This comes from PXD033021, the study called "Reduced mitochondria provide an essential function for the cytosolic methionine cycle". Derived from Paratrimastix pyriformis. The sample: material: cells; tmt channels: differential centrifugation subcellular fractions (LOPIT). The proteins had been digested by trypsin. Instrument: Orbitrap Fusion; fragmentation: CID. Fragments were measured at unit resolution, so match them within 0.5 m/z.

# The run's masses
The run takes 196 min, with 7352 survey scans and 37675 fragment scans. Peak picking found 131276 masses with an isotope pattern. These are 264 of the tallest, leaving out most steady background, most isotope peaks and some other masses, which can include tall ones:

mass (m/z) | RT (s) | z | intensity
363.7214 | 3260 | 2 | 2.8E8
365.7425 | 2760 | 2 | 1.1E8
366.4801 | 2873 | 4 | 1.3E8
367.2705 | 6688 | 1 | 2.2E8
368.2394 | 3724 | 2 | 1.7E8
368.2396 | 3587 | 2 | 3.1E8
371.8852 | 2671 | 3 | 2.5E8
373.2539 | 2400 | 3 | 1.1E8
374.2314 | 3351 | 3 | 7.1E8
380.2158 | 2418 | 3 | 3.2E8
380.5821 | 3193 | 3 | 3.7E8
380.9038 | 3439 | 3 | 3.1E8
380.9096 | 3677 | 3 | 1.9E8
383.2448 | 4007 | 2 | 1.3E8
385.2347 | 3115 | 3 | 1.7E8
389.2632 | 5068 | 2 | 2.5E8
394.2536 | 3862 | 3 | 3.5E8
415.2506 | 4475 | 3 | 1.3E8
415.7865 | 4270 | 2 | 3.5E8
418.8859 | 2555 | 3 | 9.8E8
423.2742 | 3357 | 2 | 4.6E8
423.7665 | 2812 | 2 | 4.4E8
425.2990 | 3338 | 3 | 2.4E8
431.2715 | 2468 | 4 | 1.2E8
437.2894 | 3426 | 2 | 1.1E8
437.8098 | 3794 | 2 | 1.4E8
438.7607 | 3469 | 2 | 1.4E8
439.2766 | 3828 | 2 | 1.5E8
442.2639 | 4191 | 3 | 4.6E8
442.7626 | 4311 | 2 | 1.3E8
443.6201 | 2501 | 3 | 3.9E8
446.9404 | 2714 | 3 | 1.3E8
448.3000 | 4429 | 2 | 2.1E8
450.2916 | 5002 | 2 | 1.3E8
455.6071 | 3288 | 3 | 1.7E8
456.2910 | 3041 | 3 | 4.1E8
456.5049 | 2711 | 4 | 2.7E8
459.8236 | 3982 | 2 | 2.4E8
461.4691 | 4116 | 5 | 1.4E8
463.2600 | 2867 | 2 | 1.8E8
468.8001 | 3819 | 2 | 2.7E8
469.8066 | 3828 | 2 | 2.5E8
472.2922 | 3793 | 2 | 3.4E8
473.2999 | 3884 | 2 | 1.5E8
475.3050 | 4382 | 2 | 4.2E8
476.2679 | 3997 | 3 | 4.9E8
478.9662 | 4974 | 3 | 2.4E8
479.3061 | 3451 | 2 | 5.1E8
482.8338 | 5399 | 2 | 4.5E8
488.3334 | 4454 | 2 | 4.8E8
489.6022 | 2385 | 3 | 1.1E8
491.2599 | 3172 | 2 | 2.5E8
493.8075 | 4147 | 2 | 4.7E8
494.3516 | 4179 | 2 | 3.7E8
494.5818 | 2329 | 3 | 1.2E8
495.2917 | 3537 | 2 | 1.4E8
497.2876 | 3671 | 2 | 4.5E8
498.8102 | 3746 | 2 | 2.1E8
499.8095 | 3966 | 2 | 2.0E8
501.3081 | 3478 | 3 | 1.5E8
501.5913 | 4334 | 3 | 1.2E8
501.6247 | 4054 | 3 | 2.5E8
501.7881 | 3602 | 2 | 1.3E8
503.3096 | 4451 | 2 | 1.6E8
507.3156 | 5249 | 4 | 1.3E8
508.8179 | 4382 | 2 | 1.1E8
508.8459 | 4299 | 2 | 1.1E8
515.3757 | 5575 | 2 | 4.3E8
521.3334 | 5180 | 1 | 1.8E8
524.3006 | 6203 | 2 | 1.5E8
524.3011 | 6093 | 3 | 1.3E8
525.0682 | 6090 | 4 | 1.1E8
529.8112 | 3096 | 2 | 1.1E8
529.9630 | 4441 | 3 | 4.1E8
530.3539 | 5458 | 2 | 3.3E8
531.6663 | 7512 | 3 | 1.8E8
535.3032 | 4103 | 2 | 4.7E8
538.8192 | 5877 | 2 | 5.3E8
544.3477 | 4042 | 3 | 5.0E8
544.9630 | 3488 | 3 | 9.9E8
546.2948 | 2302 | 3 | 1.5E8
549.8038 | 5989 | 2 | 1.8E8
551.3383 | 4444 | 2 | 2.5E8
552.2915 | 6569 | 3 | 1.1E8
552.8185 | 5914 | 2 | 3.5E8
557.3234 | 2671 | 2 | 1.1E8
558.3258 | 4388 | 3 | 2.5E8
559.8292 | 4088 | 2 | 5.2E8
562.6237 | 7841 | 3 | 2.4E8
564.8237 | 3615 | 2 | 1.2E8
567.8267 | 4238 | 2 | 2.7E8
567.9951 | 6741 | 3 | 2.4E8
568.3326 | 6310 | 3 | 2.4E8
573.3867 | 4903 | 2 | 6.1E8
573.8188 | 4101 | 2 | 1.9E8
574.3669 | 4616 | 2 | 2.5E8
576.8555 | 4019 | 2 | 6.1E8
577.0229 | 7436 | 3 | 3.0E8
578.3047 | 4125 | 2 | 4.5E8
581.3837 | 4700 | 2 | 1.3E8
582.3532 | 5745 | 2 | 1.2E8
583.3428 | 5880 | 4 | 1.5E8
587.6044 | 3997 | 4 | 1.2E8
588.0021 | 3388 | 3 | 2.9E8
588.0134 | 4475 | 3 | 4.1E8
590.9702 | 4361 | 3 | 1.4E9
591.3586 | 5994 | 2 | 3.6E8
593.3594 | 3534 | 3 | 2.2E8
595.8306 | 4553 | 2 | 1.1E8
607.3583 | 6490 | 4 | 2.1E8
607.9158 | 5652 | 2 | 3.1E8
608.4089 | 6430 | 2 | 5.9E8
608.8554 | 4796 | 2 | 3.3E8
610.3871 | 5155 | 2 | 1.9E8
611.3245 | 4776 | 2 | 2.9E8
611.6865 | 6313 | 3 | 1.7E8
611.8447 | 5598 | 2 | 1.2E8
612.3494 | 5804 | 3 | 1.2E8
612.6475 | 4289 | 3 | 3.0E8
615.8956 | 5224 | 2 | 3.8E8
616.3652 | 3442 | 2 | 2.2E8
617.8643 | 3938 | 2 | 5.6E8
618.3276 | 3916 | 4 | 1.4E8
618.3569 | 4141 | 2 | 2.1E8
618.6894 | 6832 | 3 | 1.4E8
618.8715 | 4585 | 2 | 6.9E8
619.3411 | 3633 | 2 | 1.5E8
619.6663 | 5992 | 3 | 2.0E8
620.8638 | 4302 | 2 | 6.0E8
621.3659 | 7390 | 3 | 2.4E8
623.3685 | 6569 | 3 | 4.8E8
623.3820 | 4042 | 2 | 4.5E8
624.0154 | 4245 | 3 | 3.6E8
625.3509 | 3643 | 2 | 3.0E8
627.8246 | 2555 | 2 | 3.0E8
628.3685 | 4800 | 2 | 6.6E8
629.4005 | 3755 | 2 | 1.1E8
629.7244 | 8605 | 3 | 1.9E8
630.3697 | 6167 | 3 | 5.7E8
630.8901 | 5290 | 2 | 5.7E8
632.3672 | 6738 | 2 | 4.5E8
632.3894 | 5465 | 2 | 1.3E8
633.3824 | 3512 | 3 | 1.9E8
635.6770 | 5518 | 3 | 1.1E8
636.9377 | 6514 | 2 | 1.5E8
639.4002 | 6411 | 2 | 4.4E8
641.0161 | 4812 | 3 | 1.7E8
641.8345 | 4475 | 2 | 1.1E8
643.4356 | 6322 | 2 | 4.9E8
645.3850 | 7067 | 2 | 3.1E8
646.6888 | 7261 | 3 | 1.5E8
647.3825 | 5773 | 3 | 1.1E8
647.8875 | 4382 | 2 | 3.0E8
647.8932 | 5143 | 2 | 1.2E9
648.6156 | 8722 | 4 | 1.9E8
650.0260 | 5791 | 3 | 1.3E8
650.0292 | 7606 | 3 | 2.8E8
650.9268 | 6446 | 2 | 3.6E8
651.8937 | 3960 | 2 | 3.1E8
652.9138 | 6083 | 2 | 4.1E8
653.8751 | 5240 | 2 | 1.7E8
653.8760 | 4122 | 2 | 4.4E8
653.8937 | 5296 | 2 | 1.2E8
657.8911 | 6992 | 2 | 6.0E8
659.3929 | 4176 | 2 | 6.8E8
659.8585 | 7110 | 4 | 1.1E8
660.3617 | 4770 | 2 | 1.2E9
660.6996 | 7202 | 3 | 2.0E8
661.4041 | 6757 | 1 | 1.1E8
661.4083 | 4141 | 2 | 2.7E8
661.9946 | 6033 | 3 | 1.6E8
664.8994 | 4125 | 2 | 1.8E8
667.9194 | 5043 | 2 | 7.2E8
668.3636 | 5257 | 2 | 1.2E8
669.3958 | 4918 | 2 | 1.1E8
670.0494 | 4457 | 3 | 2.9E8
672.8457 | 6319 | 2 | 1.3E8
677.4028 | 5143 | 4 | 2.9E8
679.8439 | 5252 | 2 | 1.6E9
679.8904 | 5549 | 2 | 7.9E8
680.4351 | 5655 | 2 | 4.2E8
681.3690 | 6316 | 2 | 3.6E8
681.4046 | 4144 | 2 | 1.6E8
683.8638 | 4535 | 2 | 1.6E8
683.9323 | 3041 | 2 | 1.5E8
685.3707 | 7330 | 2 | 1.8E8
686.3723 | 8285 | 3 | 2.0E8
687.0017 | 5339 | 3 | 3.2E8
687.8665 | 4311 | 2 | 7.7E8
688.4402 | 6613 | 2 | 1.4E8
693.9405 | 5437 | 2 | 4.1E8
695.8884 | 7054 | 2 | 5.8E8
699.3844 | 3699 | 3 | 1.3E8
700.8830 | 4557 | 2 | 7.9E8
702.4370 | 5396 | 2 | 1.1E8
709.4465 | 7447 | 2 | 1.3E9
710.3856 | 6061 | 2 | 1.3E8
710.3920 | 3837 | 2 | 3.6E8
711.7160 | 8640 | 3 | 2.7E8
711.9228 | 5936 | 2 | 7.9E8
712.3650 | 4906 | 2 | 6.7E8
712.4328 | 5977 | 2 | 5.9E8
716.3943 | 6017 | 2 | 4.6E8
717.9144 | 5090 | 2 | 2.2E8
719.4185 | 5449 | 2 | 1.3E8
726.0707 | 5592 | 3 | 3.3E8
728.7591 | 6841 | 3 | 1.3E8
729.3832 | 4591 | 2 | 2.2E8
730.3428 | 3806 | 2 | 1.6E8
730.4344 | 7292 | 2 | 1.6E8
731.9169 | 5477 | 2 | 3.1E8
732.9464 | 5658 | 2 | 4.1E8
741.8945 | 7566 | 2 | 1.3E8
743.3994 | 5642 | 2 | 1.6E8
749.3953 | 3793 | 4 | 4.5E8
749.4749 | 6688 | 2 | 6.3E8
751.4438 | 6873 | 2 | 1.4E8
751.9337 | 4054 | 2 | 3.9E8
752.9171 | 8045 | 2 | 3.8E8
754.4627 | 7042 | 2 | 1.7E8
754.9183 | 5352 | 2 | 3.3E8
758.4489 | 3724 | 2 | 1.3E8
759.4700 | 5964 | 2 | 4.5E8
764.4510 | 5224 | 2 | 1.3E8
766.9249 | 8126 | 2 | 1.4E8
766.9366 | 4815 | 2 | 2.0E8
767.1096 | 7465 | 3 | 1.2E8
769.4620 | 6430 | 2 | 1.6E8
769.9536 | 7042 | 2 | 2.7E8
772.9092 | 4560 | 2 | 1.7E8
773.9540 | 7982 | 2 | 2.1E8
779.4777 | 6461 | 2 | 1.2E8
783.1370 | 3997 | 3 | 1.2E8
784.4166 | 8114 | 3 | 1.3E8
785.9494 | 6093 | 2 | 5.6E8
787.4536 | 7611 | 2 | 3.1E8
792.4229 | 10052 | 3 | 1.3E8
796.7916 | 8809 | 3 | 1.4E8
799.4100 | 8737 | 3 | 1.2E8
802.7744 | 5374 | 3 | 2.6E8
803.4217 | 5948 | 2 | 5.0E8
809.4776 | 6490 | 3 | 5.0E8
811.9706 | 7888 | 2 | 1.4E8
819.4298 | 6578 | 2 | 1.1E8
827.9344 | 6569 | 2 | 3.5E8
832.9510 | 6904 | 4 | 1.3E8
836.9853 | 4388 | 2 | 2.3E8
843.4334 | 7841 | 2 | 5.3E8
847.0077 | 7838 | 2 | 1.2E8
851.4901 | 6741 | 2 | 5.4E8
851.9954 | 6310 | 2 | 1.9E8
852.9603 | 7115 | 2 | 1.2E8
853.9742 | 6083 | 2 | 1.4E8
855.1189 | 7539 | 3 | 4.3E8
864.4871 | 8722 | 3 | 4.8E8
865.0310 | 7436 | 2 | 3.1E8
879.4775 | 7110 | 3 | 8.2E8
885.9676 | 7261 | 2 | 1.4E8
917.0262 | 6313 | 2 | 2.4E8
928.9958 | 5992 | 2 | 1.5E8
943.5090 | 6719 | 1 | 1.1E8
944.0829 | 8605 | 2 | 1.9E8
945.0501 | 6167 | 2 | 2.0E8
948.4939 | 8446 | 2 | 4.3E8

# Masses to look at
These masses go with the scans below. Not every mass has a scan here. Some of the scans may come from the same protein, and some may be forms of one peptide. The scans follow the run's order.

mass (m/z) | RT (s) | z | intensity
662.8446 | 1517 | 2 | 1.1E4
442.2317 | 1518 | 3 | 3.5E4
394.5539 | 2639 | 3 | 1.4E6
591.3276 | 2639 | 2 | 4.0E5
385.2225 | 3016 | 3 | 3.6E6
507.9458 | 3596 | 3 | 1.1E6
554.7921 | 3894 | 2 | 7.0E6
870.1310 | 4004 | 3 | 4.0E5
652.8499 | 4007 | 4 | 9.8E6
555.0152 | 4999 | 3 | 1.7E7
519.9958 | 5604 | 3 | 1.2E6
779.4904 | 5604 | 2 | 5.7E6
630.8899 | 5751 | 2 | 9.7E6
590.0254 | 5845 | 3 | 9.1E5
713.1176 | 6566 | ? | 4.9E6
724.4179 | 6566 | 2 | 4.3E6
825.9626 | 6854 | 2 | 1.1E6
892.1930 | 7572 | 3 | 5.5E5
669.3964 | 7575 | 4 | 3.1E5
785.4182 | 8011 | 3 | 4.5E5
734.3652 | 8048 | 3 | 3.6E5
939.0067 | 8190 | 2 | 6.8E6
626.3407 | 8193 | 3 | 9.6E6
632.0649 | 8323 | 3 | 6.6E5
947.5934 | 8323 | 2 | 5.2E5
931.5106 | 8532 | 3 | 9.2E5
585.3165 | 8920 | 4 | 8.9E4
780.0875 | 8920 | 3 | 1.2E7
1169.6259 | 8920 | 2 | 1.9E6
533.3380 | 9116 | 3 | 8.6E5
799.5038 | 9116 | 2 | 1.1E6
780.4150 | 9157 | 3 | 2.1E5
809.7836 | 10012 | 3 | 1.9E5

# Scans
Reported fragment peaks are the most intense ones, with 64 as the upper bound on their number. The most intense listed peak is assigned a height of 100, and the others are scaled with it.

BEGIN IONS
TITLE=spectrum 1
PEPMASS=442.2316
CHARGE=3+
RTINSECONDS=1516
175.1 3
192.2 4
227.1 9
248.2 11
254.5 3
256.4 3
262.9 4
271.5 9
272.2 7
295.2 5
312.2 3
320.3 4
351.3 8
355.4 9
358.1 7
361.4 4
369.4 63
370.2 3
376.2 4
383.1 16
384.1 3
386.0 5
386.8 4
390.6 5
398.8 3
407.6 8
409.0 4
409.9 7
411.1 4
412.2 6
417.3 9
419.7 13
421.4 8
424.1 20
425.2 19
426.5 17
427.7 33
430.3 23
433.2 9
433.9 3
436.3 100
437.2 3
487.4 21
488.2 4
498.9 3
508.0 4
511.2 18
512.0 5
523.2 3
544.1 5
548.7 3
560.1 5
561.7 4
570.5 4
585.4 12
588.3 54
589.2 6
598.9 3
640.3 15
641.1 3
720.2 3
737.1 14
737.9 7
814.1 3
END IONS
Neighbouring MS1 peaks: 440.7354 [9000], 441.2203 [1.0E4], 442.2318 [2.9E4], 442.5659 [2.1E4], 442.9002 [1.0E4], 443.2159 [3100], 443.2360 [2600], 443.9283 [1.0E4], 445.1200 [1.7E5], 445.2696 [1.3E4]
Annotated peaks: y1 175.1, b1 358.1, y6²⁺ 369.4, y3 383.1, y3 isotope 384.1, b5²⁺ 407.6, y7²⁺ 419.7, parent-H2O³⁺ 436.3, y4 511.2, y4 isotope 512.0, b3 588.3, b3 isotope 589.2, y5 640.3, y5 isotope 641.1
Match: (+229.16)-QETPEQAHR
Posterior probability: 99%
Next best: none
Source protein: Histidine ammonia-lyase (PAPYR_117, A0ABQ8UWS1)

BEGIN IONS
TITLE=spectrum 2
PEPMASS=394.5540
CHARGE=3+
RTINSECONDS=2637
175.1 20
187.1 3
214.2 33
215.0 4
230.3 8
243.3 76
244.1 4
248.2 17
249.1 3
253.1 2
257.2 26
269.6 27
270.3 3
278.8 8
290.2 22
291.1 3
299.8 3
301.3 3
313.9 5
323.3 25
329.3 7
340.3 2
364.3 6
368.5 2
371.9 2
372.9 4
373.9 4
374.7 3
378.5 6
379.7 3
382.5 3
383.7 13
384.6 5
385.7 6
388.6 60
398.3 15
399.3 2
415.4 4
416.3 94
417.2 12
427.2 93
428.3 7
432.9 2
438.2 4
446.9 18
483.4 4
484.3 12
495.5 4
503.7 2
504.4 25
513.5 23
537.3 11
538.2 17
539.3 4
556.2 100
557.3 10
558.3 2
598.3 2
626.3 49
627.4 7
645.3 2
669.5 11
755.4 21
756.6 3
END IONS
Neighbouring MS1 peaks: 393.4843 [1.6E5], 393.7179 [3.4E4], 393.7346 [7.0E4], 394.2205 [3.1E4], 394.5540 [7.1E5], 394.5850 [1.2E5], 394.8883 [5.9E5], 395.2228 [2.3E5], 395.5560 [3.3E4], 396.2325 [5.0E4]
Annotated peaks: y1 175.1, y3²⁺ 214.2, y4²⁺ 278.8, y2 290.2, a1 301.3, b1 329.3, y6²⁺ 383.7, parent-H2O³⁺ 388.6, b2-H2O 398.3, b2-H2O isotope 399.3, b2 416.3, b2 isotope 417.2, y3 427.2, y3 isotope 428.3, b6²⁺ 446.9, b7²⁺ 504.4, b3 513.5, y4 556.2, y4 isotope 557.3, b4 626.3, b4 isotope 627.4, y5 669.5, b5 755.4, b5 isotope 756.6
Match: (+229.16)-VSPLEHDR
Posterior probability: 99%
Next best: none
Source protein: Histidine ammonia-lyase (PAPYR_117, A0ABQ8UWS1)

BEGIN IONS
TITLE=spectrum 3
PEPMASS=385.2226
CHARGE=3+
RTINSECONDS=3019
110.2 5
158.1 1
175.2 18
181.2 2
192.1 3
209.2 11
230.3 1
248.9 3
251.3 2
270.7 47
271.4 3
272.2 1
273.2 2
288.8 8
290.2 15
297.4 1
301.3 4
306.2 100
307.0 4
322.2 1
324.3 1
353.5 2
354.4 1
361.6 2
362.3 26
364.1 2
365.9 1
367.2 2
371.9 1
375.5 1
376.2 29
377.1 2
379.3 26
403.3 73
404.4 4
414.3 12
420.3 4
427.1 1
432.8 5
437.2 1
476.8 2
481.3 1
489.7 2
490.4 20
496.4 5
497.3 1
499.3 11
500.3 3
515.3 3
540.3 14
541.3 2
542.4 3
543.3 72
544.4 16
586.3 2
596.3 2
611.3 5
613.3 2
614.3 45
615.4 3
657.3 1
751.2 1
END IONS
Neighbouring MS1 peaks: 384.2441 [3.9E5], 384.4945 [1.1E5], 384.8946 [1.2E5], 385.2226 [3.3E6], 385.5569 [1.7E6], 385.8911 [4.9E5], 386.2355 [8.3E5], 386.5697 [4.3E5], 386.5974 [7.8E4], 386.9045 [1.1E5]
Annotated peaks: immonium H 110.2, y1 175.2, y4²⁺ 270.7, y2 290.2, b1 301.3, y5²⁺ 306.2, b5²⁺ 376.2, parent-H2O³⁺ 379.3, y3 403.3, y3 isotope 404.4, b2 414.3, b6²⁺ 432.8, b7²⁺ 490.4, a3 515.3, y4 540.3, y4 isotope 541.3, b3 543.3, b3 isotope 544.4, y5 611.3, b4 614.3, b4 isotope 615.4
Match: (+229.16)-ALEAHLDR
Posterior probability: 99%
Next best: none
Source protein: DNA polymerase phi (PAPYR_5822, A0ABQ8UJM9)

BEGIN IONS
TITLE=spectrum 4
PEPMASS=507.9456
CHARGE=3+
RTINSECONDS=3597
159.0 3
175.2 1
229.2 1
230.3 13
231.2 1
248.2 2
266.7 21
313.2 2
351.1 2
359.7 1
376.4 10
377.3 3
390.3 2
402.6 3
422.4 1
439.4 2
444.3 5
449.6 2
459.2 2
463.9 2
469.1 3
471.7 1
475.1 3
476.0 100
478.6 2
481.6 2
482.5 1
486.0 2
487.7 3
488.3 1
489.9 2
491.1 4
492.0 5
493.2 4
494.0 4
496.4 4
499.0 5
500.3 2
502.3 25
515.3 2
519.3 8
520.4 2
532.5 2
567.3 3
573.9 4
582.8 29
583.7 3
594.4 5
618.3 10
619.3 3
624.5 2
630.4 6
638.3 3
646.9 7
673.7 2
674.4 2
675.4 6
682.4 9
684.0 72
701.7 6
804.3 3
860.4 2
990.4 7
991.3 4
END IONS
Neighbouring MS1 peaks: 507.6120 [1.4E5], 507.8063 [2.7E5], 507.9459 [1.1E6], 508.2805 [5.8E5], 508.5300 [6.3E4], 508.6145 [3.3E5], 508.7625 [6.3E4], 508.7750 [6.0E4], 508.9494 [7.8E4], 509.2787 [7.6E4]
Annotated peaks: immonium W 159.0, y2²⁺ 266.7, y1 376.4, y1 isotope 377.3, b1 390.3, b2 519.3, b2 isotope 520.4, y2 532.5, b7²⁺ 573.9, b3 618.3, b3 isotope 619.3, y3-NH3 630.4, b4 804.3, b6 990.4, b6 isotope 991.3
Match: (+229.16)-C(+57.02)EVWADRK(+229.16)
Posterior probability: 99%
Next best: none
Source protein: Histidine ammonia-lyase (PAPYR_117, A0ABQ8UWS1)

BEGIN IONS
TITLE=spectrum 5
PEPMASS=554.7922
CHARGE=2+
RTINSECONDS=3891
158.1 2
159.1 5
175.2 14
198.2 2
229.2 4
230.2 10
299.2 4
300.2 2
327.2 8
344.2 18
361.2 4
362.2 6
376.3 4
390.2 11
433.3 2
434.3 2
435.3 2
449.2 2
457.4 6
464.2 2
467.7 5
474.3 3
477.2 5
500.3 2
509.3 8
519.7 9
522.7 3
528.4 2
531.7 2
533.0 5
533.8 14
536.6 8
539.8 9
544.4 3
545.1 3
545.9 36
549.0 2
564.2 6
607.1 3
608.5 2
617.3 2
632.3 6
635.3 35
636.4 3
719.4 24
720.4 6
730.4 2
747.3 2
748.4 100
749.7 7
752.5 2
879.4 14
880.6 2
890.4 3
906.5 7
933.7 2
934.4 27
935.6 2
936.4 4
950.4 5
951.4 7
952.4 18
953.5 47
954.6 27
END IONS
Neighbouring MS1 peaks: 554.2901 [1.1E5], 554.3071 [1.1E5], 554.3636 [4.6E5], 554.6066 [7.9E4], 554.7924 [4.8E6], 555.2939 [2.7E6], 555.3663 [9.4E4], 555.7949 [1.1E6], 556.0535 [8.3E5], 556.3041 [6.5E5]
Annotated peaks: immonium W 159.1, y1 175.2, y2-NH3 344.2, y2 361.2, a1 362.2, b1 390.2, a2 449.2, y3 474.3, b2 477.2, parent-H2O²⁺ 545.9, b3 564.2, b4-H2O 617.3, y5 632.3, b4 635.3, b4 isotope 636.4, y6 719.4, b5-H2O 730.4, b5 748.4, a6 906.5, b6 934.4, b6 isotope 935.6
Match: (+229.16)-C(+57.02)SSALWR
Posterior probability: 99%
Next best: none
Source protein: Histidine ammonia-lyase (PAPYR_117, A0ABQ8UWS1)

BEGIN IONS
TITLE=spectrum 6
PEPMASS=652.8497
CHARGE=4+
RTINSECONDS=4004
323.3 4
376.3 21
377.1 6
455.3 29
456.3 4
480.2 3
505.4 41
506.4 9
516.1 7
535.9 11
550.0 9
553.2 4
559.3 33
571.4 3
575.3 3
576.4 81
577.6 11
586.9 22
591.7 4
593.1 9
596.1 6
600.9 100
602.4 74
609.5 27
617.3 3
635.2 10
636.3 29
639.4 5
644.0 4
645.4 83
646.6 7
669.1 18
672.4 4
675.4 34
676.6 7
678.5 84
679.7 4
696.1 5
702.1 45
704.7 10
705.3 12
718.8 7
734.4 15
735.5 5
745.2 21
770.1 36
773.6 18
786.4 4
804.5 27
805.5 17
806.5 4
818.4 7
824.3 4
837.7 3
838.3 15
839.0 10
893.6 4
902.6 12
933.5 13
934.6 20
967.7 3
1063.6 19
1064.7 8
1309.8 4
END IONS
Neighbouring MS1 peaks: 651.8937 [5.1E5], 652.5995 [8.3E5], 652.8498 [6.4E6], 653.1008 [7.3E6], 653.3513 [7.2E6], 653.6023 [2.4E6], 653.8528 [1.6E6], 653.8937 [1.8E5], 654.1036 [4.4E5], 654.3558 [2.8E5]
Annotated peaks: y1 376.3, y1 isotope 377.1, b3 455.3, b3 isotope 456.3, y2 505.4, y2 isotope 506.4, y7²⁺ 535.9, y13³⁺ or b15³⁺ 559.3, y8²⁺ 571.4, y3 576.4, y3 isotope 577.6, b10²⁺ 600.9, b16³⁺ or y14³⁺ 602.4, y15³⁺ 635.2, b17³⁺ 645.4, y4 675.4, y4 isotope 676.6, b18³⁺ or a6 678.5, b19³⁺ 702.1, y11²⁺ 705.3, b13²⁺ 734.4, b20³⁺ 745.2, b14²⁺ 770.1, y12²⁺ 773.6, y5-H2O 786.4, y5 804.5, b15²⁺ or y13²⁺ 838.3, y14-H2O²⁺ 893.6, y14²⁺ 902.6, y6 933.5, b8 934.6, b17²⁺ 967.7, b9 1063.6, b9 isotope 1064.7, y10 1309.8
Match: (+229.16)-GPAPGPVEEHVPAAHEEVAEK(+229.16)
Posterior probability: 99%
Next best: none
Source protein: DNA polymerase phi (PAPYR_5822, A0ABQ8UJM9)

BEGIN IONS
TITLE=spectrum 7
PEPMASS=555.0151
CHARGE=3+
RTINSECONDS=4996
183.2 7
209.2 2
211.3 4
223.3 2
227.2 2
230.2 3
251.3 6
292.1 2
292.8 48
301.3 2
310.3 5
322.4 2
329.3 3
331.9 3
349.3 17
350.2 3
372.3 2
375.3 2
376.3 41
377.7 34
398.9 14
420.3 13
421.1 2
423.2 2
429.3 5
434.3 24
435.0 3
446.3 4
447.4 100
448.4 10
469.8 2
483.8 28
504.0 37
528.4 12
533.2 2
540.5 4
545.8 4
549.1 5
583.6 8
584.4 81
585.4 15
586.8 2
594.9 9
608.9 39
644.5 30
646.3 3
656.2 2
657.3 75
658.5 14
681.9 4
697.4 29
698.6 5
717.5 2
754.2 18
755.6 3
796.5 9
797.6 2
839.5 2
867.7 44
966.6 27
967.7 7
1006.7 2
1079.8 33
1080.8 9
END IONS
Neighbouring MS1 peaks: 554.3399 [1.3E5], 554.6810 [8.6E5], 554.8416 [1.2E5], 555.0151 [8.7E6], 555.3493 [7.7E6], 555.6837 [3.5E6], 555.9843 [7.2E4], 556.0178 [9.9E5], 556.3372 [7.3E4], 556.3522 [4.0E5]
Annotated peaks: y3²⁺ 292.8, b1 301.3, y4²⁺ 349.3, b2 372.3, y1 376.3, b6²⁺ 377.7, y5²⁺ 398.9, b7²⁺ 434.3, y2 447.4, y2 isotope 448.4, b8²⁺ 483.8, y7²⁺ 504.0, b4 528.4, b9²⁺ 540.5, parent-H2O³⁺ 549.1, y3 584.4, y3 isotope 585.4, b10²⁺ 608.9, b11²⁺ 644.5, b5 657.3, b5 isotope 658.5, y11²⁺ 681.9, y4 697.4, y4 isotope 698.6, y5 796.5, y5 isotope 797.6, b8 966.6, b8 isotope 967.7, y7 1006.7, b9 1079.8, b9 isotope 1080.8
Match: (+229.16)-AAGVEPIVLHAK(+229.16)
Posterior probability: 99%
Next best: none
Source protein: Histidine ammonia-lyase (PAPYR_117, A0ABQ8UWS1)

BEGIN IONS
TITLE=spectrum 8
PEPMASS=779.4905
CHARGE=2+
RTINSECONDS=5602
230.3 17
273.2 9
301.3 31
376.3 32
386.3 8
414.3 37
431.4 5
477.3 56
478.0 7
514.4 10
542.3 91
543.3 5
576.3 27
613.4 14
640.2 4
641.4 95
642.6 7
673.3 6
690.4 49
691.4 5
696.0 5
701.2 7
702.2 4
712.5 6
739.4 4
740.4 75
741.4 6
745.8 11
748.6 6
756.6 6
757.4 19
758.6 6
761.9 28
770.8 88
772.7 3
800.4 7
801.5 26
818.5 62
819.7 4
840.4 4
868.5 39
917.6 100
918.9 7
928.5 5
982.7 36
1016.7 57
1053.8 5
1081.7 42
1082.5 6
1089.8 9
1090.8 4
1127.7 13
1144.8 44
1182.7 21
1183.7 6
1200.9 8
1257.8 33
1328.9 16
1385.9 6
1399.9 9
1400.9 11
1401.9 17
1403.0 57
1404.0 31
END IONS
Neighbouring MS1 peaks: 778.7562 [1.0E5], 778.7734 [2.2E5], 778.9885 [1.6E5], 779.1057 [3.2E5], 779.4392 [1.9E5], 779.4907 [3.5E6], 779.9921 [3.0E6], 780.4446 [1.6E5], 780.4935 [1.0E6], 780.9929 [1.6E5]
Annotated peaks: a1 273.2, b1 301.3, y1 376.3, a2 386.3, b2 414.3, y2 477.3, a3 514.4, b3 542.3, b3 isotope 543.3, y3 576.3, a4 613.4, b4 641.4, b4 isotope 642.6, y4-NH3 673.3, y4 690.4, y4 isotope 691.4, a5 712.5, b5 740.4, b5 isotope 741.4, parent-H2O²⁺ 770.8, y5-H2O 800.4, y5-NH3 801.5, y5 818.5, b6 868.5, y6 917.6, b7 982.7, y7 1016.7, b8 1081.7, b8 isotope 1082.5, y8-NH3 1127.7, y8 1144.8, b9 1182.7, b9 isotope 1183.7, y9 1257.8
Match: (+229.16)-ALQVVQNVTK(+229.16)
Posterior probability: 99%
Next best: none
Source protein: Histidine ammonia-lyase (PAPYR_117, A0ABQ8UWS1)

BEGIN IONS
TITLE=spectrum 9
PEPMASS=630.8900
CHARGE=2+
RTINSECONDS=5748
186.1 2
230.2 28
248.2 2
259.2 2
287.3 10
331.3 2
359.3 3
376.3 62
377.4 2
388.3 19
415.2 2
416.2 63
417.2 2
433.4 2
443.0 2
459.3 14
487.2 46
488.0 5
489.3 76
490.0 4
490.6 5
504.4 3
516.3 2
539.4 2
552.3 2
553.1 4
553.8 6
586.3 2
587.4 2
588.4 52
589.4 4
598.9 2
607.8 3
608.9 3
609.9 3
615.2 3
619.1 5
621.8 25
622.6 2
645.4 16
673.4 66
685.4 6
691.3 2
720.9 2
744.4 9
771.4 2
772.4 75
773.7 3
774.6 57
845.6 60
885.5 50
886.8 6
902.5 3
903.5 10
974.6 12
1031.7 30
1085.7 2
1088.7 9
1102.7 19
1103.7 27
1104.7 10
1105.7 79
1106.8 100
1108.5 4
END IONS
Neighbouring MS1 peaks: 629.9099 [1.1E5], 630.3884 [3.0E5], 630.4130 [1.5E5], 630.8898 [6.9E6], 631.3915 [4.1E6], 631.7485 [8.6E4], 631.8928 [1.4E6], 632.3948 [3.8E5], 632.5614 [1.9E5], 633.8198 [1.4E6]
Annotated peaks: a1 259.2, b1 287.3, y1-NH3 359.3, y1 376.3, y1 isotope 377.4, a2 388.3, b2 416.2, b2 isotope 417.2, a3 459.3, b3 487.2, y2 489.3, y3 588.4, y3 isotope 589.4, parent-H2O²⁺ 621.8, a4 645.4, b4 673.4, a5 744.4, b5 772.4, y4 774.6, y5 845.6, b6 885.5, y6 974.6
Match: (+229.16)-GEAWVLK(+229.16)
Posterior probability: 99%
Next best: none
Source protein: DNA polymerase phi (PAPYR_5822, A0ABQ8UJM9)

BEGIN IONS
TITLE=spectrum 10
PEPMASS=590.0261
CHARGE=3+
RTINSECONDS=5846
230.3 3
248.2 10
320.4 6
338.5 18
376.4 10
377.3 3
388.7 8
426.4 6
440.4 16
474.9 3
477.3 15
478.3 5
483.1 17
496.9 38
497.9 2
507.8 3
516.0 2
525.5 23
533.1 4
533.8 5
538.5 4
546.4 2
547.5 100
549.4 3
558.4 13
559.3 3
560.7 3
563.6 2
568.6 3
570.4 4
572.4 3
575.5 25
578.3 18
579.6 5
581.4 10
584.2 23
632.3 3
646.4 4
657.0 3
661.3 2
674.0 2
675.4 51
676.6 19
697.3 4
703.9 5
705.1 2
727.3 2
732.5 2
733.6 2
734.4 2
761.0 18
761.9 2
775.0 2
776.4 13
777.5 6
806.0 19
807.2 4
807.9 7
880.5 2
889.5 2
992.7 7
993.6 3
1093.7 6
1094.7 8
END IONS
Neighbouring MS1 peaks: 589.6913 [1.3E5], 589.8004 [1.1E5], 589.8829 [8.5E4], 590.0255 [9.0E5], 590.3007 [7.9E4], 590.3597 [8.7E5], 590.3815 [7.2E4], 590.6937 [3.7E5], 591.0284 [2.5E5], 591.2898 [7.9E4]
Annotated peaks: no assignments
Match: not identified

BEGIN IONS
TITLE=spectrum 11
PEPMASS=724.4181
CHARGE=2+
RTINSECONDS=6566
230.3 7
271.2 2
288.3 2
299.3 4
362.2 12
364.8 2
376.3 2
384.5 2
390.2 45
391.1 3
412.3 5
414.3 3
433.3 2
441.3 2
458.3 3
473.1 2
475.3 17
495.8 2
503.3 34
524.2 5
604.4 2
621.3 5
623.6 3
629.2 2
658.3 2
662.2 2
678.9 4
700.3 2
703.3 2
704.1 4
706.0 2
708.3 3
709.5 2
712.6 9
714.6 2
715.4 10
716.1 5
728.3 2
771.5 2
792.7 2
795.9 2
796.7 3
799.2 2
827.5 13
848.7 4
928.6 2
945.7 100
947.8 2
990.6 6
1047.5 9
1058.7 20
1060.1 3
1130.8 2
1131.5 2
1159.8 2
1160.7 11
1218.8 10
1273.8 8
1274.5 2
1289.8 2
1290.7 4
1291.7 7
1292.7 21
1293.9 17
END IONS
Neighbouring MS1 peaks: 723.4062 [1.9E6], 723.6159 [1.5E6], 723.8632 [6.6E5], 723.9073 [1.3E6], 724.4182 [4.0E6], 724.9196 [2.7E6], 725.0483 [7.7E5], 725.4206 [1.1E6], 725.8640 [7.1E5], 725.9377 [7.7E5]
Annotated peaks: y2 288.3, a1 362.2, b1 390.2, b1 isotope 391.1, y4 458.3, a2 475.3, b2 503.3, y5-NH3 604.4, y5 621.3, a4 700.3, parent-H2O²⁺ 715.4, b4 728.3, b5 827.5, y7 848.7, y8 945.7, b6 990.6, b7 1047.5, y9 1058.7, b8 1160.7, b9 1273.8
Match: (+229.16)-C(+57.02)IPQVYGIIR
Posterior probability: 99%
Next best: none
Source protein: Histidine ammonia-lyase (PAPYR_117, A0ABQ8UWS1)

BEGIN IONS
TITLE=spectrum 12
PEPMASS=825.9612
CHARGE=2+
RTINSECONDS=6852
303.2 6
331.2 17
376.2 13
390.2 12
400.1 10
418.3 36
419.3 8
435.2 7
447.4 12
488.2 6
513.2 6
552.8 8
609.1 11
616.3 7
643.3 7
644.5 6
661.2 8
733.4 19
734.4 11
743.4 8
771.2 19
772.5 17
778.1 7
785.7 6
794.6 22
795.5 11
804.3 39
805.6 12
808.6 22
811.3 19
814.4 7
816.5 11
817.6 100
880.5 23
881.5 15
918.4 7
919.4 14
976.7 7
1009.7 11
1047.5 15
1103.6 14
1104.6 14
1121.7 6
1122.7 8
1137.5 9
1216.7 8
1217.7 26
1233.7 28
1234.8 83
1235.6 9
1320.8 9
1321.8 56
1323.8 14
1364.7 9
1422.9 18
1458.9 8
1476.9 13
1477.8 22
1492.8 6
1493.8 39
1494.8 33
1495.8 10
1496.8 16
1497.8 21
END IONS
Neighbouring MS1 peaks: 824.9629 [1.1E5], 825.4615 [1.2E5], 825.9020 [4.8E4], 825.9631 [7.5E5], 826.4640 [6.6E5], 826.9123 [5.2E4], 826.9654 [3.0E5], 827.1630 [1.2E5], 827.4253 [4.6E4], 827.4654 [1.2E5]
Annotated peaks: a1 303.2, b1 331.2, a2 390.2, b2-H2O 400.1, b2 418.3, b2 isotope 419.3, y3 435.2, b4 643.3, y7 733.4, y7 isotope 734.4, a5 743.4, y8 880.5, y8 isotope 881.5, b6 918.4, b9 1103.6, b10 1216.7, y11 1233.7, b12 1476.9
Match: (+229.16)-TSPQQFGAGIFLR
Posterior probability: 99%
Next best: none
Source protein: Carboxylesterase family protein (PAPYR_9605, A0ABQ8U7Z7)

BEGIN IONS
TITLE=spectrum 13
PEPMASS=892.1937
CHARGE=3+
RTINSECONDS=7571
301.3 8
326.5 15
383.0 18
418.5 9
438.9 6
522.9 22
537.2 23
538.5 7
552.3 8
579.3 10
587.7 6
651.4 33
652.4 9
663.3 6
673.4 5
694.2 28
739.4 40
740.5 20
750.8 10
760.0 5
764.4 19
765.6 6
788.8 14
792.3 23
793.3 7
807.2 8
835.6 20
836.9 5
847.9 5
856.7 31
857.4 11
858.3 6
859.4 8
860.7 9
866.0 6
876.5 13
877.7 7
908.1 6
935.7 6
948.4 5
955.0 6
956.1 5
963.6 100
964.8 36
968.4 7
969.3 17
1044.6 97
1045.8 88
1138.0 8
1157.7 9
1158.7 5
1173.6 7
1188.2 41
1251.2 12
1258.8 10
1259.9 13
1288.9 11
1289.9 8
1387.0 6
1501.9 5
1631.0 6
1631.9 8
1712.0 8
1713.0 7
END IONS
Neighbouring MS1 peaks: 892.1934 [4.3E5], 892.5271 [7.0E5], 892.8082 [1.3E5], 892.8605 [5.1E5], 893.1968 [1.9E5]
Annotated peaks: b1 301.3, b6²⁺ 383.0, b7²⁺ 418.5, y7²⁺ 438.9, y9²⁺ 522.9, b4 552.3, y10²⁺ 579.3, b5 651.4, b5 isotope 652.4, b12²⁺ 673.4, y13²⁺ 694.2, y6 739.4, y6 isotope 740.5, b6 764.4, b6 isotope 765.6, y23³⁺ 792.3, b15-H2O²⁺ 807.2, b7 835.6, y16²⁺ 856.7, y7 876.5, y7 isotope 877.7, b8 963.6, b8 isotope 964.8, b18²⁺ 968.4, y9 1044.6, y10 1157.7, y10 isotope 1158.7, b10 1173.6, b23²⁺ 1251.2, y11 1258.8, b11 1288.9, b11 isotope 1289.9, y13 1387.0, y14 1501.9, b15 1631.0, b15 isotope 1631.9, y16 1712.0, y16 isotope 1713.0
Match: (+229.16)-APPGVIAQPIDGATLPAHPLQLIR
Posterior probability: 99%
Next best: none
Source protein: Carboxylesterase family protein (PAPYR_9605, A0ABQ8U7Z7)

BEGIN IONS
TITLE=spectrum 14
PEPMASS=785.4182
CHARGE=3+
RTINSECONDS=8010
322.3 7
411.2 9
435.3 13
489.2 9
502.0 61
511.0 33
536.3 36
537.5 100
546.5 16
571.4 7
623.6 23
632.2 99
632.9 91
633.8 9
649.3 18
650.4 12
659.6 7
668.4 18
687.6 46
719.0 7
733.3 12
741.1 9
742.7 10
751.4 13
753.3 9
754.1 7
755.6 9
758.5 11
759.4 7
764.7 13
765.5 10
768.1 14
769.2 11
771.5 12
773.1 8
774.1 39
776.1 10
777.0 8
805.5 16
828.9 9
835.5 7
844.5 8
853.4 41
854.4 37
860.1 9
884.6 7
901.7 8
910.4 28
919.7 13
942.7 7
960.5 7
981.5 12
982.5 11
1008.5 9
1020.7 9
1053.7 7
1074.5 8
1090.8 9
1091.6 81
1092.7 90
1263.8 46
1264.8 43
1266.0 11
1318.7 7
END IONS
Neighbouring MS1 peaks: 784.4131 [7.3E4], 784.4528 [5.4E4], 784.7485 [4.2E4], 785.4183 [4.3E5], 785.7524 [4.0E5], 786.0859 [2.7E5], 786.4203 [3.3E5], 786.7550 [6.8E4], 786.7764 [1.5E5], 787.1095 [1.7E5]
Annotated peaks: y2 322.3, y3 435.3, b7²⁺ 511.0, y4 536.3, b3 571.4, y11²⁺ 632.2, y5 649.3, b11²⁺ 687.6, b12²⁺ 751.4, b5 805.5, y7-H2O 835.5, b14-H2O²⁺ 844.5, y7 853.4, b15²⁺ 910.4, b16²⁺ 960.5, y8 981.5, b7 1020.7, b8-NH3 1074.5, b18²⁺ 1090.8, b8 1091.6, y11 1263.8, y11 isotope 1264.8
Match: (+229.16)-VIESFNTAPNAQGFLTLM(+15.99)R
Posterior probability: 99%
Next best: none
Source protein: Histidine ammonia-lyase (PAPYR_117, A0ABQ8UWS1)

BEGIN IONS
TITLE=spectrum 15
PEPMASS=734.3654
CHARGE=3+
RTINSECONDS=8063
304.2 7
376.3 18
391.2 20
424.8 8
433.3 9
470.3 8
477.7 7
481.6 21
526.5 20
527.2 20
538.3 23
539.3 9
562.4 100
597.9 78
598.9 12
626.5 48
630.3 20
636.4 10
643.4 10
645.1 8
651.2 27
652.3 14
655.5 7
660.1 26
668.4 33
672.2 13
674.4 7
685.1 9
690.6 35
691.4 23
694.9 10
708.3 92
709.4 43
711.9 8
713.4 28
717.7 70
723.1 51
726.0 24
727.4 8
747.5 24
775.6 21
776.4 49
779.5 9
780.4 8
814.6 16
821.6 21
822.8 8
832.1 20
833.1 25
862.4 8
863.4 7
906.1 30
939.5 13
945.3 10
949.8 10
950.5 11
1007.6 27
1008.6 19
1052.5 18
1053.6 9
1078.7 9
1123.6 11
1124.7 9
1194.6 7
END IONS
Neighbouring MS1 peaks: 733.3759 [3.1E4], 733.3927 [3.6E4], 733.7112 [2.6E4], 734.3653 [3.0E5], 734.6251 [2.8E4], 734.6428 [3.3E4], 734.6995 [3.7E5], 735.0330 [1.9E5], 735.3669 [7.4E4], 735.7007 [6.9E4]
Annotated peaks: y2 304.2, y3 391.2, b6²⁺ 470.3, y4 538.3, y4 isotope 539.3, b8²⁺ 562.4, b9²⁺ 597.9, b10²⁺ 626.5, y5 651.2, y5 isotope 652.3, b11²⁺ 690.6, y6 708.3, y6 isotope 709.4, y13²⁺ 711.9, b12²⁺ 747.5, b5 779.5, y7 821.6, b15²⁺ 906.1, b6 939.5, b16²⁺ 949.8, y8 950.5, y9 1007.6, y9 isotope 1008.6, b7 1052.5, b7 isotope 1053.6, y10 1078.7, b8 1123.6, b8 isotope 1124.7, b9 1194.6
Match: (+229.16)-ASDYLC(+57.02)IAAGELGIM(+15.99)SER
Posterior probability: 99%
Next best: none
Source protein: Histidine ammonia-lyase (PAPYR_117, A0ABQ8UWS1)

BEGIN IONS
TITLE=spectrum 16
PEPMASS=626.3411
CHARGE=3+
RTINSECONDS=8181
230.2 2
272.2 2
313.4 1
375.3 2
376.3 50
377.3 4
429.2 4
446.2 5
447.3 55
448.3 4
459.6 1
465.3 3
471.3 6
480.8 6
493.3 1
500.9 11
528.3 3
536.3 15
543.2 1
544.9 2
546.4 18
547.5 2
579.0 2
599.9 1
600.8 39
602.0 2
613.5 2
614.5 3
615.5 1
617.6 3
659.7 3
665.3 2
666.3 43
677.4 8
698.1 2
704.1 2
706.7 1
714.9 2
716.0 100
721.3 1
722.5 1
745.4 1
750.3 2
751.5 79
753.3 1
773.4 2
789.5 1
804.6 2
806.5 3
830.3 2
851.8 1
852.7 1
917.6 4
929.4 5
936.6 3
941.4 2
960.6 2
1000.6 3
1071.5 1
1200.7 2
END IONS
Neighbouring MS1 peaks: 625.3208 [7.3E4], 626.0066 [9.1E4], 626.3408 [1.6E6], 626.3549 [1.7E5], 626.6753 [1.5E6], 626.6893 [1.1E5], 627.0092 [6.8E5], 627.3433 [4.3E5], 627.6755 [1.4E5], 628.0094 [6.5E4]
Annotated peaks: y1 376.3, y1 isotope 377.3, y2-H2O 429.2, y2 447.3, y2 isotope 448.3, b6²⁺ 465.3, b7²⁺ 500.9, y3-H2O 528.3, b8²⁺ 536.3, y3 546.4, y3 isotope 547.5, b9²⁺ 600.8, y10²⁺ 617.6, b10²⁺ 666.3, y4 677.4, b11²⁺ 716.0, b12²⁺ 751.5, y5 806.5, b6 929.4, b7 1000.6, b9 1200.7
Match: (+229.16)-MPWEGVAAEMVAK(+229.16)
Posterior probability: 99%
Next best: none
Source protein: Histidine ammonia-lyase (PAPYR_117, A0ABQ8UWS1)

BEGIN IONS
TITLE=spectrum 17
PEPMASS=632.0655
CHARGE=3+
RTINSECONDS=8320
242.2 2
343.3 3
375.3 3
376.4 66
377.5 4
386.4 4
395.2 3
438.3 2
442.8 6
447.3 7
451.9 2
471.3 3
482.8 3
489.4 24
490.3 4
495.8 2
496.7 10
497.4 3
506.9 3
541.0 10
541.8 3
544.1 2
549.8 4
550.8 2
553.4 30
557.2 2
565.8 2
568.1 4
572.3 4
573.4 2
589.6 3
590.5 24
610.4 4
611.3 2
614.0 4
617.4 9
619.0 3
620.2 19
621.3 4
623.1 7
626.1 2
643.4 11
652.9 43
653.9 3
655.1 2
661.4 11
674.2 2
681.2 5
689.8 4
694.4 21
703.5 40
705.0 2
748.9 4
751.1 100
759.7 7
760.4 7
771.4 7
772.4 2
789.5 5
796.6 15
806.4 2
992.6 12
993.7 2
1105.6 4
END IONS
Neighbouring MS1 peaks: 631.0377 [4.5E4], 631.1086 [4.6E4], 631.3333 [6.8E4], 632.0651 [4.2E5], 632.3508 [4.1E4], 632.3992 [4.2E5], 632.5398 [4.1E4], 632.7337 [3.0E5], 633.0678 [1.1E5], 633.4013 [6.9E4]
Annotated peaks: b1 343.3, y1 376.4, y1 isotope 377.5, b6²⁺ 447.3, y6²⁺ 451.9, y2 489.4, y2 isotope 490.3, b7²⁺ 496.7, y8-H2O²⁺ 541.0, y8²⁺ 549.8, b8²⁺ 553.4, y3 590.5, b9²⁺ 617.4, y4-H2O 643.4, b10²⁺ 652.9, y4 661.4, b11-H2O²⁺ 694.4, b11²⁺ 703.5, b12-H2O²⁺ 751.1, y5 789.5, b5 796.6, b7 992.6, b7 isotope 993.7, b8 1105.6
Match: (+229.16)-LPQIDPVLQATLK(+229.16)
Posterior probability: 99%
Next best: none
Source protein: Exocyst complex component (PAPYR_4238, A0ABQ8ULZ4)

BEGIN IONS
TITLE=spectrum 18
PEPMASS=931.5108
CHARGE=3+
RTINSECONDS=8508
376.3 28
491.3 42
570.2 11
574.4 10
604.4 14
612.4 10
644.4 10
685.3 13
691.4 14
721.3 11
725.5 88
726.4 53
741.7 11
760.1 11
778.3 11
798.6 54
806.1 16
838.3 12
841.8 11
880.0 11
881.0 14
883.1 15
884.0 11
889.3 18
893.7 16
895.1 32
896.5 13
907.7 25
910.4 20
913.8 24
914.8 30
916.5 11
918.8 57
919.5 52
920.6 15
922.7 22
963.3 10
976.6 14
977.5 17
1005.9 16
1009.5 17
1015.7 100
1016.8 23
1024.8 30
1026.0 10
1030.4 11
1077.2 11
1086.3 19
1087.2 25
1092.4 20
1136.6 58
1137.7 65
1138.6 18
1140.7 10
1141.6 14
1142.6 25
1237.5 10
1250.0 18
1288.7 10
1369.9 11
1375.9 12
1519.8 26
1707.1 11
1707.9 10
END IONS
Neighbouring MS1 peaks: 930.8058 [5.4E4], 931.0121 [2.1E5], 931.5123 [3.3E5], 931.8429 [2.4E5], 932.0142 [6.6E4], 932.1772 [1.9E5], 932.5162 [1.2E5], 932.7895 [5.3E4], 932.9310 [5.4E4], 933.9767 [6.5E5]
Annotated peaks: y1 376.3, y2 491.3, y3 604.4, b4 or b11²⁺ 685.3, y4 691.4, y5 778.3, b13²⁺ 798.6, y14²⁺ 889.3, b7 916.5, y7 1009.5, b8 1015.7, b8 isotope 1016.8, b19-H2O²⁺ 1086.3, b20-H2O²⁺ 1142.6, b11 1369.9
Match: (+229.16)-TILQSSGVPQELLSTAC(+57.02)SSIDK(+229.16)
Posterior probability: 90%
Next best: none
Source protein: Histidine ammonia-lyase (PAPYR_117, A0ABQ8UWS1)

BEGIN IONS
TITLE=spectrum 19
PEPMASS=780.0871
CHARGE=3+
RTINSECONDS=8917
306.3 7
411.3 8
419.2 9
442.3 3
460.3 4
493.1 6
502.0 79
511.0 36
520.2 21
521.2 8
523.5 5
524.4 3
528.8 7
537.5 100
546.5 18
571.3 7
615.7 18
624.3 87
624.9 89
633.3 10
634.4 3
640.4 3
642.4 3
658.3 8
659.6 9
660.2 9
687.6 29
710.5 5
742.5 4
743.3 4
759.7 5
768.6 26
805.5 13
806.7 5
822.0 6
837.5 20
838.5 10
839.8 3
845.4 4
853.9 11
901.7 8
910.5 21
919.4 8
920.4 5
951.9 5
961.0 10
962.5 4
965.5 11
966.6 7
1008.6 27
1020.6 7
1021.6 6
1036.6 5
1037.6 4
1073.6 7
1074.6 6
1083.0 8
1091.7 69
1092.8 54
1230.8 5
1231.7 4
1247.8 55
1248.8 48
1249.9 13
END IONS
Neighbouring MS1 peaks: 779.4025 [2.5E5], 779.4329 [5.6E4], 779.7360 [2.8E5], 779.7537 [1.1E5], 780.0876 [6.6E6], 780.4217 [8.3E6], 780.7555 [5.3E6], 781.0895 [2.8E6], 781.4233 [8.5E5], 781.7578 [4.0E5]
Against scan 14, this peptide measures about 15.99 Da lighter. Recurring here: that scan's b3, b5, b7, b7²⁺, b8 and b11²⁺. Moved by the same mass: that scan's y2 to 306.3, y3 to 419.2, y4 to 520.2, y5 to 633.3, y7 to 837.5.
Annotated peaks: y2 306.3, y3 419.2, b2 442.3, b7²⁺ 511.0, y4 520.2, y4 isotope 521.2, b8²⁺ 546.5, b3 571.3, y11²⁺ 624.3, y5 633.3, y5 isotope 634.4, b4-H2O 640.4, b4 658.3, y12²⁺ 660.2, b11²⁺ 687.6, y13²⁺ 710.5, b12-H2O²⁺ 742.5, b5 805.5, b5 isotope 806.7, y7 837.5, y7 isotope 838.5, b14²⁺ 853.9, b6 919.4, b6 isotope 920.4, b16²⁺ 961.0, y8 965.5, y8 isotope 966.6, b7 1020.6, b7 isotope 1021.6, y9 1036.6, b8 1091.7, b8 isotope 1092.8, y11 1247.8, y11 isotope 1248.8
Match: (+229.16)-VIESFNTAPNAQGFLTLMR
Posterior probability: 99%
Next best: none
Source protein: Histidine ammonia-lyase (PAPYR_117, A0ABQ8UWS1)

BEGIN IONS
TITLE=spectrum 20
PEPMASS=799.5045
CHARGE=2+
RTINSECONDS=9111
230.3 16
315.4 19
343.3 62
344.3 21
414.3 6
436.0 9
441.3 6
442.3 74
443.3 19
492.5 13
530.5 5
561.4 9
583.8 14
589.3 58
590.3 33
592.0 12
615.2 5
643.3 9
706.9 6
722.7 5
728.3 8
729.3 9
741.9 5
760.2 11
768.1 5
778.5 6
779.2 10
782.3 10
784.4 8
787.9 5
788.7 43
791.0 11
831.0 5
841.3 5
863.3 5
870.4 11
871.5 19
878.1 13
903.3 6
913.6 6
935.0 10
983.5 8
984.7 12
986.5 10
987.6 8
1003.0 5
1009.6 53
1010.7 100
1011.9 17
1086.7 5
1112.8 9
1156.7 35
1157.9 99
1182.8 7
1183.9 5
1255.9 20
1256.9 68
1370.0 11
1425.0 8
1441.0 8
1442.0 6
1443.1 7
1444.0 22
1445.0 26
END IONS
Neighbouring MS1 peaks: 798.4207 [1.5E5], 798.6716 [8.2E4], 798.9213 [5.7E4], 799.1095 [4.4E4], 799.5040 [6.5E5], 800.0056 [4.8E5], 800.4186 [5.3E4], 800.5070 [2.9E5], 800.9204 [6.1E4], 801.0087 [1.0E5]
Annotated peaks: a1 315.4, b1 343.3, a2 414.3, b2 442.3, b2 isotope 443.3, a3 561.4, b3 589.3, y5 615.2, y6 728.3, b6 870.4, b7 983.5, y9 1009.6, y10 1156.7, b9 1182.8, b9 isotope 1183.9, y11 1255.9
Match: (+229.16)-LVFPLALQALQR
Posterior probability: 99%
Next best: none
Source protein: DNA polymerase phi (PAPYR_5822, A0ABQ8UJM9)

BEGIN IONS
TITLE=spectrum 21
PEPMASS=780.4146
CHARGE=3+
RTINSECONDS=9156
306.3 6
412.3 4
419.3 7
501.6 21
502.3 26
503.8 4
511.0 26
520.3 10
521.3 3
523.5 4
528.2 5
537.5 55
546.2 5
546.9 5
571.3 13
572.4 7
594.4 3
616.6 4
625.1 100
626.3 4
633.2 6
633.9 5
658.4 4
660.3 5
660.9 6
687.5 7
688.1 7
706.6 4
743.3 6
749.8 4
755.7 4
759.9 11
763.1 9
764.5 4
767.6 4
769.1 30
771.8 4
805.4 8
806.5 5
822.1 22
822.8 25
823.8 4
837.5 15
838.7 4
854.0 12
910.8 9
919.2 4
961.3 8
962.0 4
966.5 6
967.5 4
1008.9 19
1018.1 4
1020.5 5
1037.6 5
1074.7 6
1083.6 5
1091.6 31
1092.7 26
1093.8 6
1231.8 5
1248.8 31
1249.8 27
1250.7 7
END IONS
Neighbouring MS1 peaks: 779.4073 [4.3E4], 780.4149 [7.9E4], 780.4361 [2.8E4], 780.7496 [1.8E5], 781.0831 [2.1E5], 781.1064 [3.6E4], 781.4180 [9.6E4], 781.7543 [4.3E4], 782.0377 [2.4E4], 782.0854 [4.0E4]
Relative to scan 19, this peptide measures about 0.98 Da heavier. Shared peaks include that scan's b7, b8, b11²⁺, b14²⁺, y3, y4, y7 and y12²⁺.
Annotated peaks: y3 419.3, y4-H2O 502.3, b7²⁺ or y9-NH3²⁺ 511.0, y4 520.3, y4 isotope 521.3, b3 571.3, y11²⁺ 625.1, b4 658.4, y12²⁺ 660.3, b11²⁺ 687.5, b5 805.4, b5 isotope 806.5, y7 837.5, y7 isotope 838.7, b14²⁺ 854.0, b15²⁺ 910.8, y8 966.5, y8 isotope 967.5, b7 1020.5, y9 1037.6, b8 1091.6, b8 isotope 1092.7, y11 1248.8, y11 isotope 1249.8
Match: (+229.16)-VIESFNTAPNAQ(+0.98)GFLTLMR
Posterior probability: 98%
Next best: none
Source protein: Histidine ammonia-lyase (PAPYR_117, A0ABQ8UWS1)

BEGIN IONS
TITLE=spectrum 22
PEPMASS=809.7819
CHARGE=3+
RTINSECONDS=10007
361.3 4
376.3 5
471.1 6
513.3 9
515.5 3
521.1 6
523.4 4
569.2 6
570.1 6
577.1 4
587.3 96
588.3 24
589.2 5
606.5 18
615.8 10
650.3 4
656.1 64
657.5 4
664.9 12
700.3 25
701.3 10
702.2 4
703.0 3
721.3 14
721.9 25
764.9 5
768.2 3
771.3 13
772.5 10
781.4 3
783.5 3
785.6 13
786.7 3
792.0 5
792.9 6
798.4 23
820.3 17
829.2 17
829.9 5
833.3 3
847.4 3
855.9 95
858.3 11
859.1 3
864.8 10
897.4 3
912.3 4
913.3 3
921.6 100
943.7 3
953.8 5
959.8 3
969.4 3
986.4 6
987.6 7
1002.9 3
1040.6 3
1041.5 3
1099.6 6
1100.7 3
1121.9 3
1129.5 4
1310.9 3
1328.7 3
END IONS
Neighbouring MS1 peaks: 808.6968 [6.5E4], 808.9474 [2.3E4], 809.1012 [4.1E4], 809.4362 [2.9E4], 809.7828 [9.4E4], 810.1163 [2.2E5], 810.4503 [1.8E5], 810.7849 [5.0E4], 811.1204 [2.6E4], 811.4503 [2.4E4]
Annotated peaks: y3 361.3, y5-H2O 569.2, y5 587.3, y5 isotope 588.3, b11-H2O²⁺ 606.5, b11²⁺ 615.8, y12²⁺ 650.3, b12-H2O²⁺ 656.1, b5 657.5, b12²⁺ 664.9, y6 700.3, y6 isotope 701.3, b13²⁺ 721.3, y7 771.3, b14²⁺ 785.6, b15-H2O²⁺ 820.3, b15²⁺ 829.2, b16-H2O²⁺ 855.9, y8 858.3, y8 isotope 859.1, b16²⁺ 864.8, y9 986.4, y10 1099.6, y10 isotope 1100.7, b12 1328.7
Match: (+229.16)-ALGSVATEAVTVLQSALPEADR
Posterior probability: 99%
Next best: none
Source protein: DNA polymerase phi (PAPYR_5822, A0ABQ8UJM9)

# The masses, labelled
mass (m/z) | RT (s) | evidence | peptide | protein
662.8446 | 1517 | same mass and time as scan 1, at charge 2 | (+229.16)-QETPEQAHR | Histidine ammonia-lyase (A0ABQ8UWS1)
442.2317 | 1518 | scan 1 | (+229.16)-QETPEQAHR | Histidine ammonia-lyase (A0ABQ8UWS1)
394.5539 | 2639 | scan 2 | (+229.16)-VSPLEHDR | Histidine ammonia-lyase (A0ABQ8UWS1)
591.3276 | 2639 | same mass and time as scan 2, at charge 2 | (+229.16)-VSPLEHDR | Histidine ammonia-lyase (A0ABQ8UWS1)
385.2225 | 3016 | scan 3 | (+229.16)-ALEAHLDR | DNA polymerase phi (A0ABQ8UJM9)
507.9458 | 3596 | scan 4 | (+229.16)-C(+57.02)EVWADRK(+229.16) | Histidine ammonia-lyase (A0ABQ8UWS1)
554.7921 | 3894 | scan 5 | (+229.16)-C(+57.02)SSALWR | Histidine ammonia-lyase (A0ABQ8UWS1)
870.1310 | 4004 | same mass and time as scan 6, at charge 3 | (+229.16)-GPAPGPVEEHVPAAHEEVAEK(+229.16) | DNA polymerase phi (A0ABQ8UJM9)
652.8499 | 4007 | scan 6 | (+229.16)-GPAPGPVEEHVPAAHEEVAEK(+229.16) | DNA polymerase phi (A0ABQ8UJM9)
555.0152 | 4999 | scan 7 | (+229.16)-AAGVEPIVLHAK(+229.16) | Histidine ammonia-lyase (A0ABQ8UWS1)
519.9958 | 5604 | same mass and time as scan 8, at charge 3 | (+229.16)-ALQVVQNVTK(+229.16) | Histidine ammonia-lyase (A0ABQ8UWS1)
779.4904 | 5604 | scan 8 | (+229.16)-ALQVVQNVTK(+229.16) | Histidine ammonia-lyase (A0ABQ8UWS1)
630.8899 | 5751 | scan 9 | (+229.16)-GEAWVLK(+229.16) | DNA polymerase phi (A0ABQ8UJM9)
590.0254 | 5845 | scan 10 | unknown | -
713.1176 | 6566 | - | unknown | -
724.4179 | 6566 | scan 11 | (+229.16)-C(+57.02)IPQVYGIIR | Histidine ammonia-lyase (A0ABQ8UWS1)
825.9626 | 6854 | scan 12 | (+229.16)-TSPQQFGAGIFLR | Carboxylesterase family protein (A0ABQ8U7Z7)
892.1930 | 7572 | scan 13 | (+229.16)-APPGVIAQPIDGATLPAHPLQLIR | Carboxylesterase family protein (A0ABQ8U7Z7)
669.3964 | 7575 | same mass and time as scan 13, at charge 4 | (+229.16)-APPGVIAQPIDGATLPAHPLQLIR | Carboxylesterase family protein (A0ABQ8U7Z7)
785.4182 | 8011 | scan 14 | (+229.16)-VIESFNTAPNAQGFLTLM(+15.99)R | Histidine ammonia-lyase (A0ABQ8UWS1)
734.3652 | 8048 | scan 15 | (+229.16)-ASDYLC(+57.02)IAAGELGIM(+15.99)SER | Histidine ammonia-lyase (A0ABQ8UWS1)
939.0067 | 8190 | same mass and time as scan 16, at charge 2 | (+229.16)-MPWEGVAAEMVAK(+229.16) | Histidine ammonia-lyase (A0ABQ8UWS1)
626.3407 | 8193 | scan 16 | (+229.16)-MPWEGVAAEMVAK(+229.16) | Histidine ammonia-lyase (A0ABQ8UWS1)
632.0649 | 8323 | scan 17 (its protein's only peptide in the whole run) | (+229.16)-LPQIDPVLQATLK(+229.16) | Exocyst complex component (A0ABQ8ULZ4) (rests on one peptide)
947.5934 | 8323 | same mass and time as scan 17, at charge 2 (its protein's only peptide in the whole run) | (+229.16)-LPQIDPVLQATLK(+229.16) | Exocyst complex component (A0ABQ8ULZ4) (rests on one peptide)
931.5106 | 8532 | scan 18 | (+229.16)-TILQSSGVPQELLSTAC(+57.02)SSIDK(+229.16) | Histidine ammonia-lyase (A0ABQ8UWS1)
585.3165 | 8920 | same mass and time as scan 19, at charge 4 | (+229.16)-VIESFNTAPNAQGFLTLMR | Histidine ammonia-lyase (A0ABQ8UWS1)
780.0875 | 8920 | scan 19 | (+229.16)-VIESFNTAPNAQGFLTLMR | Histidine ammonia-lyase (A0ABQ8UWS1)
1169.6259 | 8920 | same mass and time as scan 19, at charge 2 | (+229.16)-VIESFNTAPNAQGFLTLMR | Histidine ammonia-lyase (A0ABQ8UWS1)
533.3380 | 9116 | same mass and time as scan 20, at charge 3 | (+229.16)-LVFPLALQALQR | DNA polymerase phi (A0ABQ8UJM9)
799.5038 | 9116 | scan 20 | (+229.16)-LVFPLALQALQR | DNA polymerase phi (A0ABQ8UJM9)
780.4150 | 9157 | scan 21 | (+229.16)-VIESFNTAPNAQ(+0.98)GFLTLMR | Histidine ammonia-lyase (A0ABQ8UWS1)
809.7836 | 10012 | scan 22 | (+229.16)-ALGSVATEAVTVLQSALPEADR | DNA polymerase phi (A0ABQ8UJM9)

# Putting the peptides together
- Scans 1, 2, 4, 5, 7, 8, 11, 14, 15, 16, 18, 19 and 21: 11 peptides of Histidine ammonia-lyase (PAPYR_117, A0ABQ8UWS1). These scans cover residues 186-197, 292-301, 334-351, 427-436, 472-479, 754-775, 779-791, 803-821, 947-955, 963-969 and 974-981 of its 1063 residues.
- Scans 3, 6, 9, 20 and 22: 5 peptides of DNA polymerase phi (PAPYR_5822, A0ABQ8UJM9). These scans cover residues 238-244, 371-378, 863-883, 1062-1073 and 1157-1178 of its 1411 residues.
- Scans 12 and 13: 2 peptides of Carboxylesterase family protein (PAPYR_9605, A0ABQ8U7Z7). These scans cover residues 350-373 and 637-649 of its 709 residues.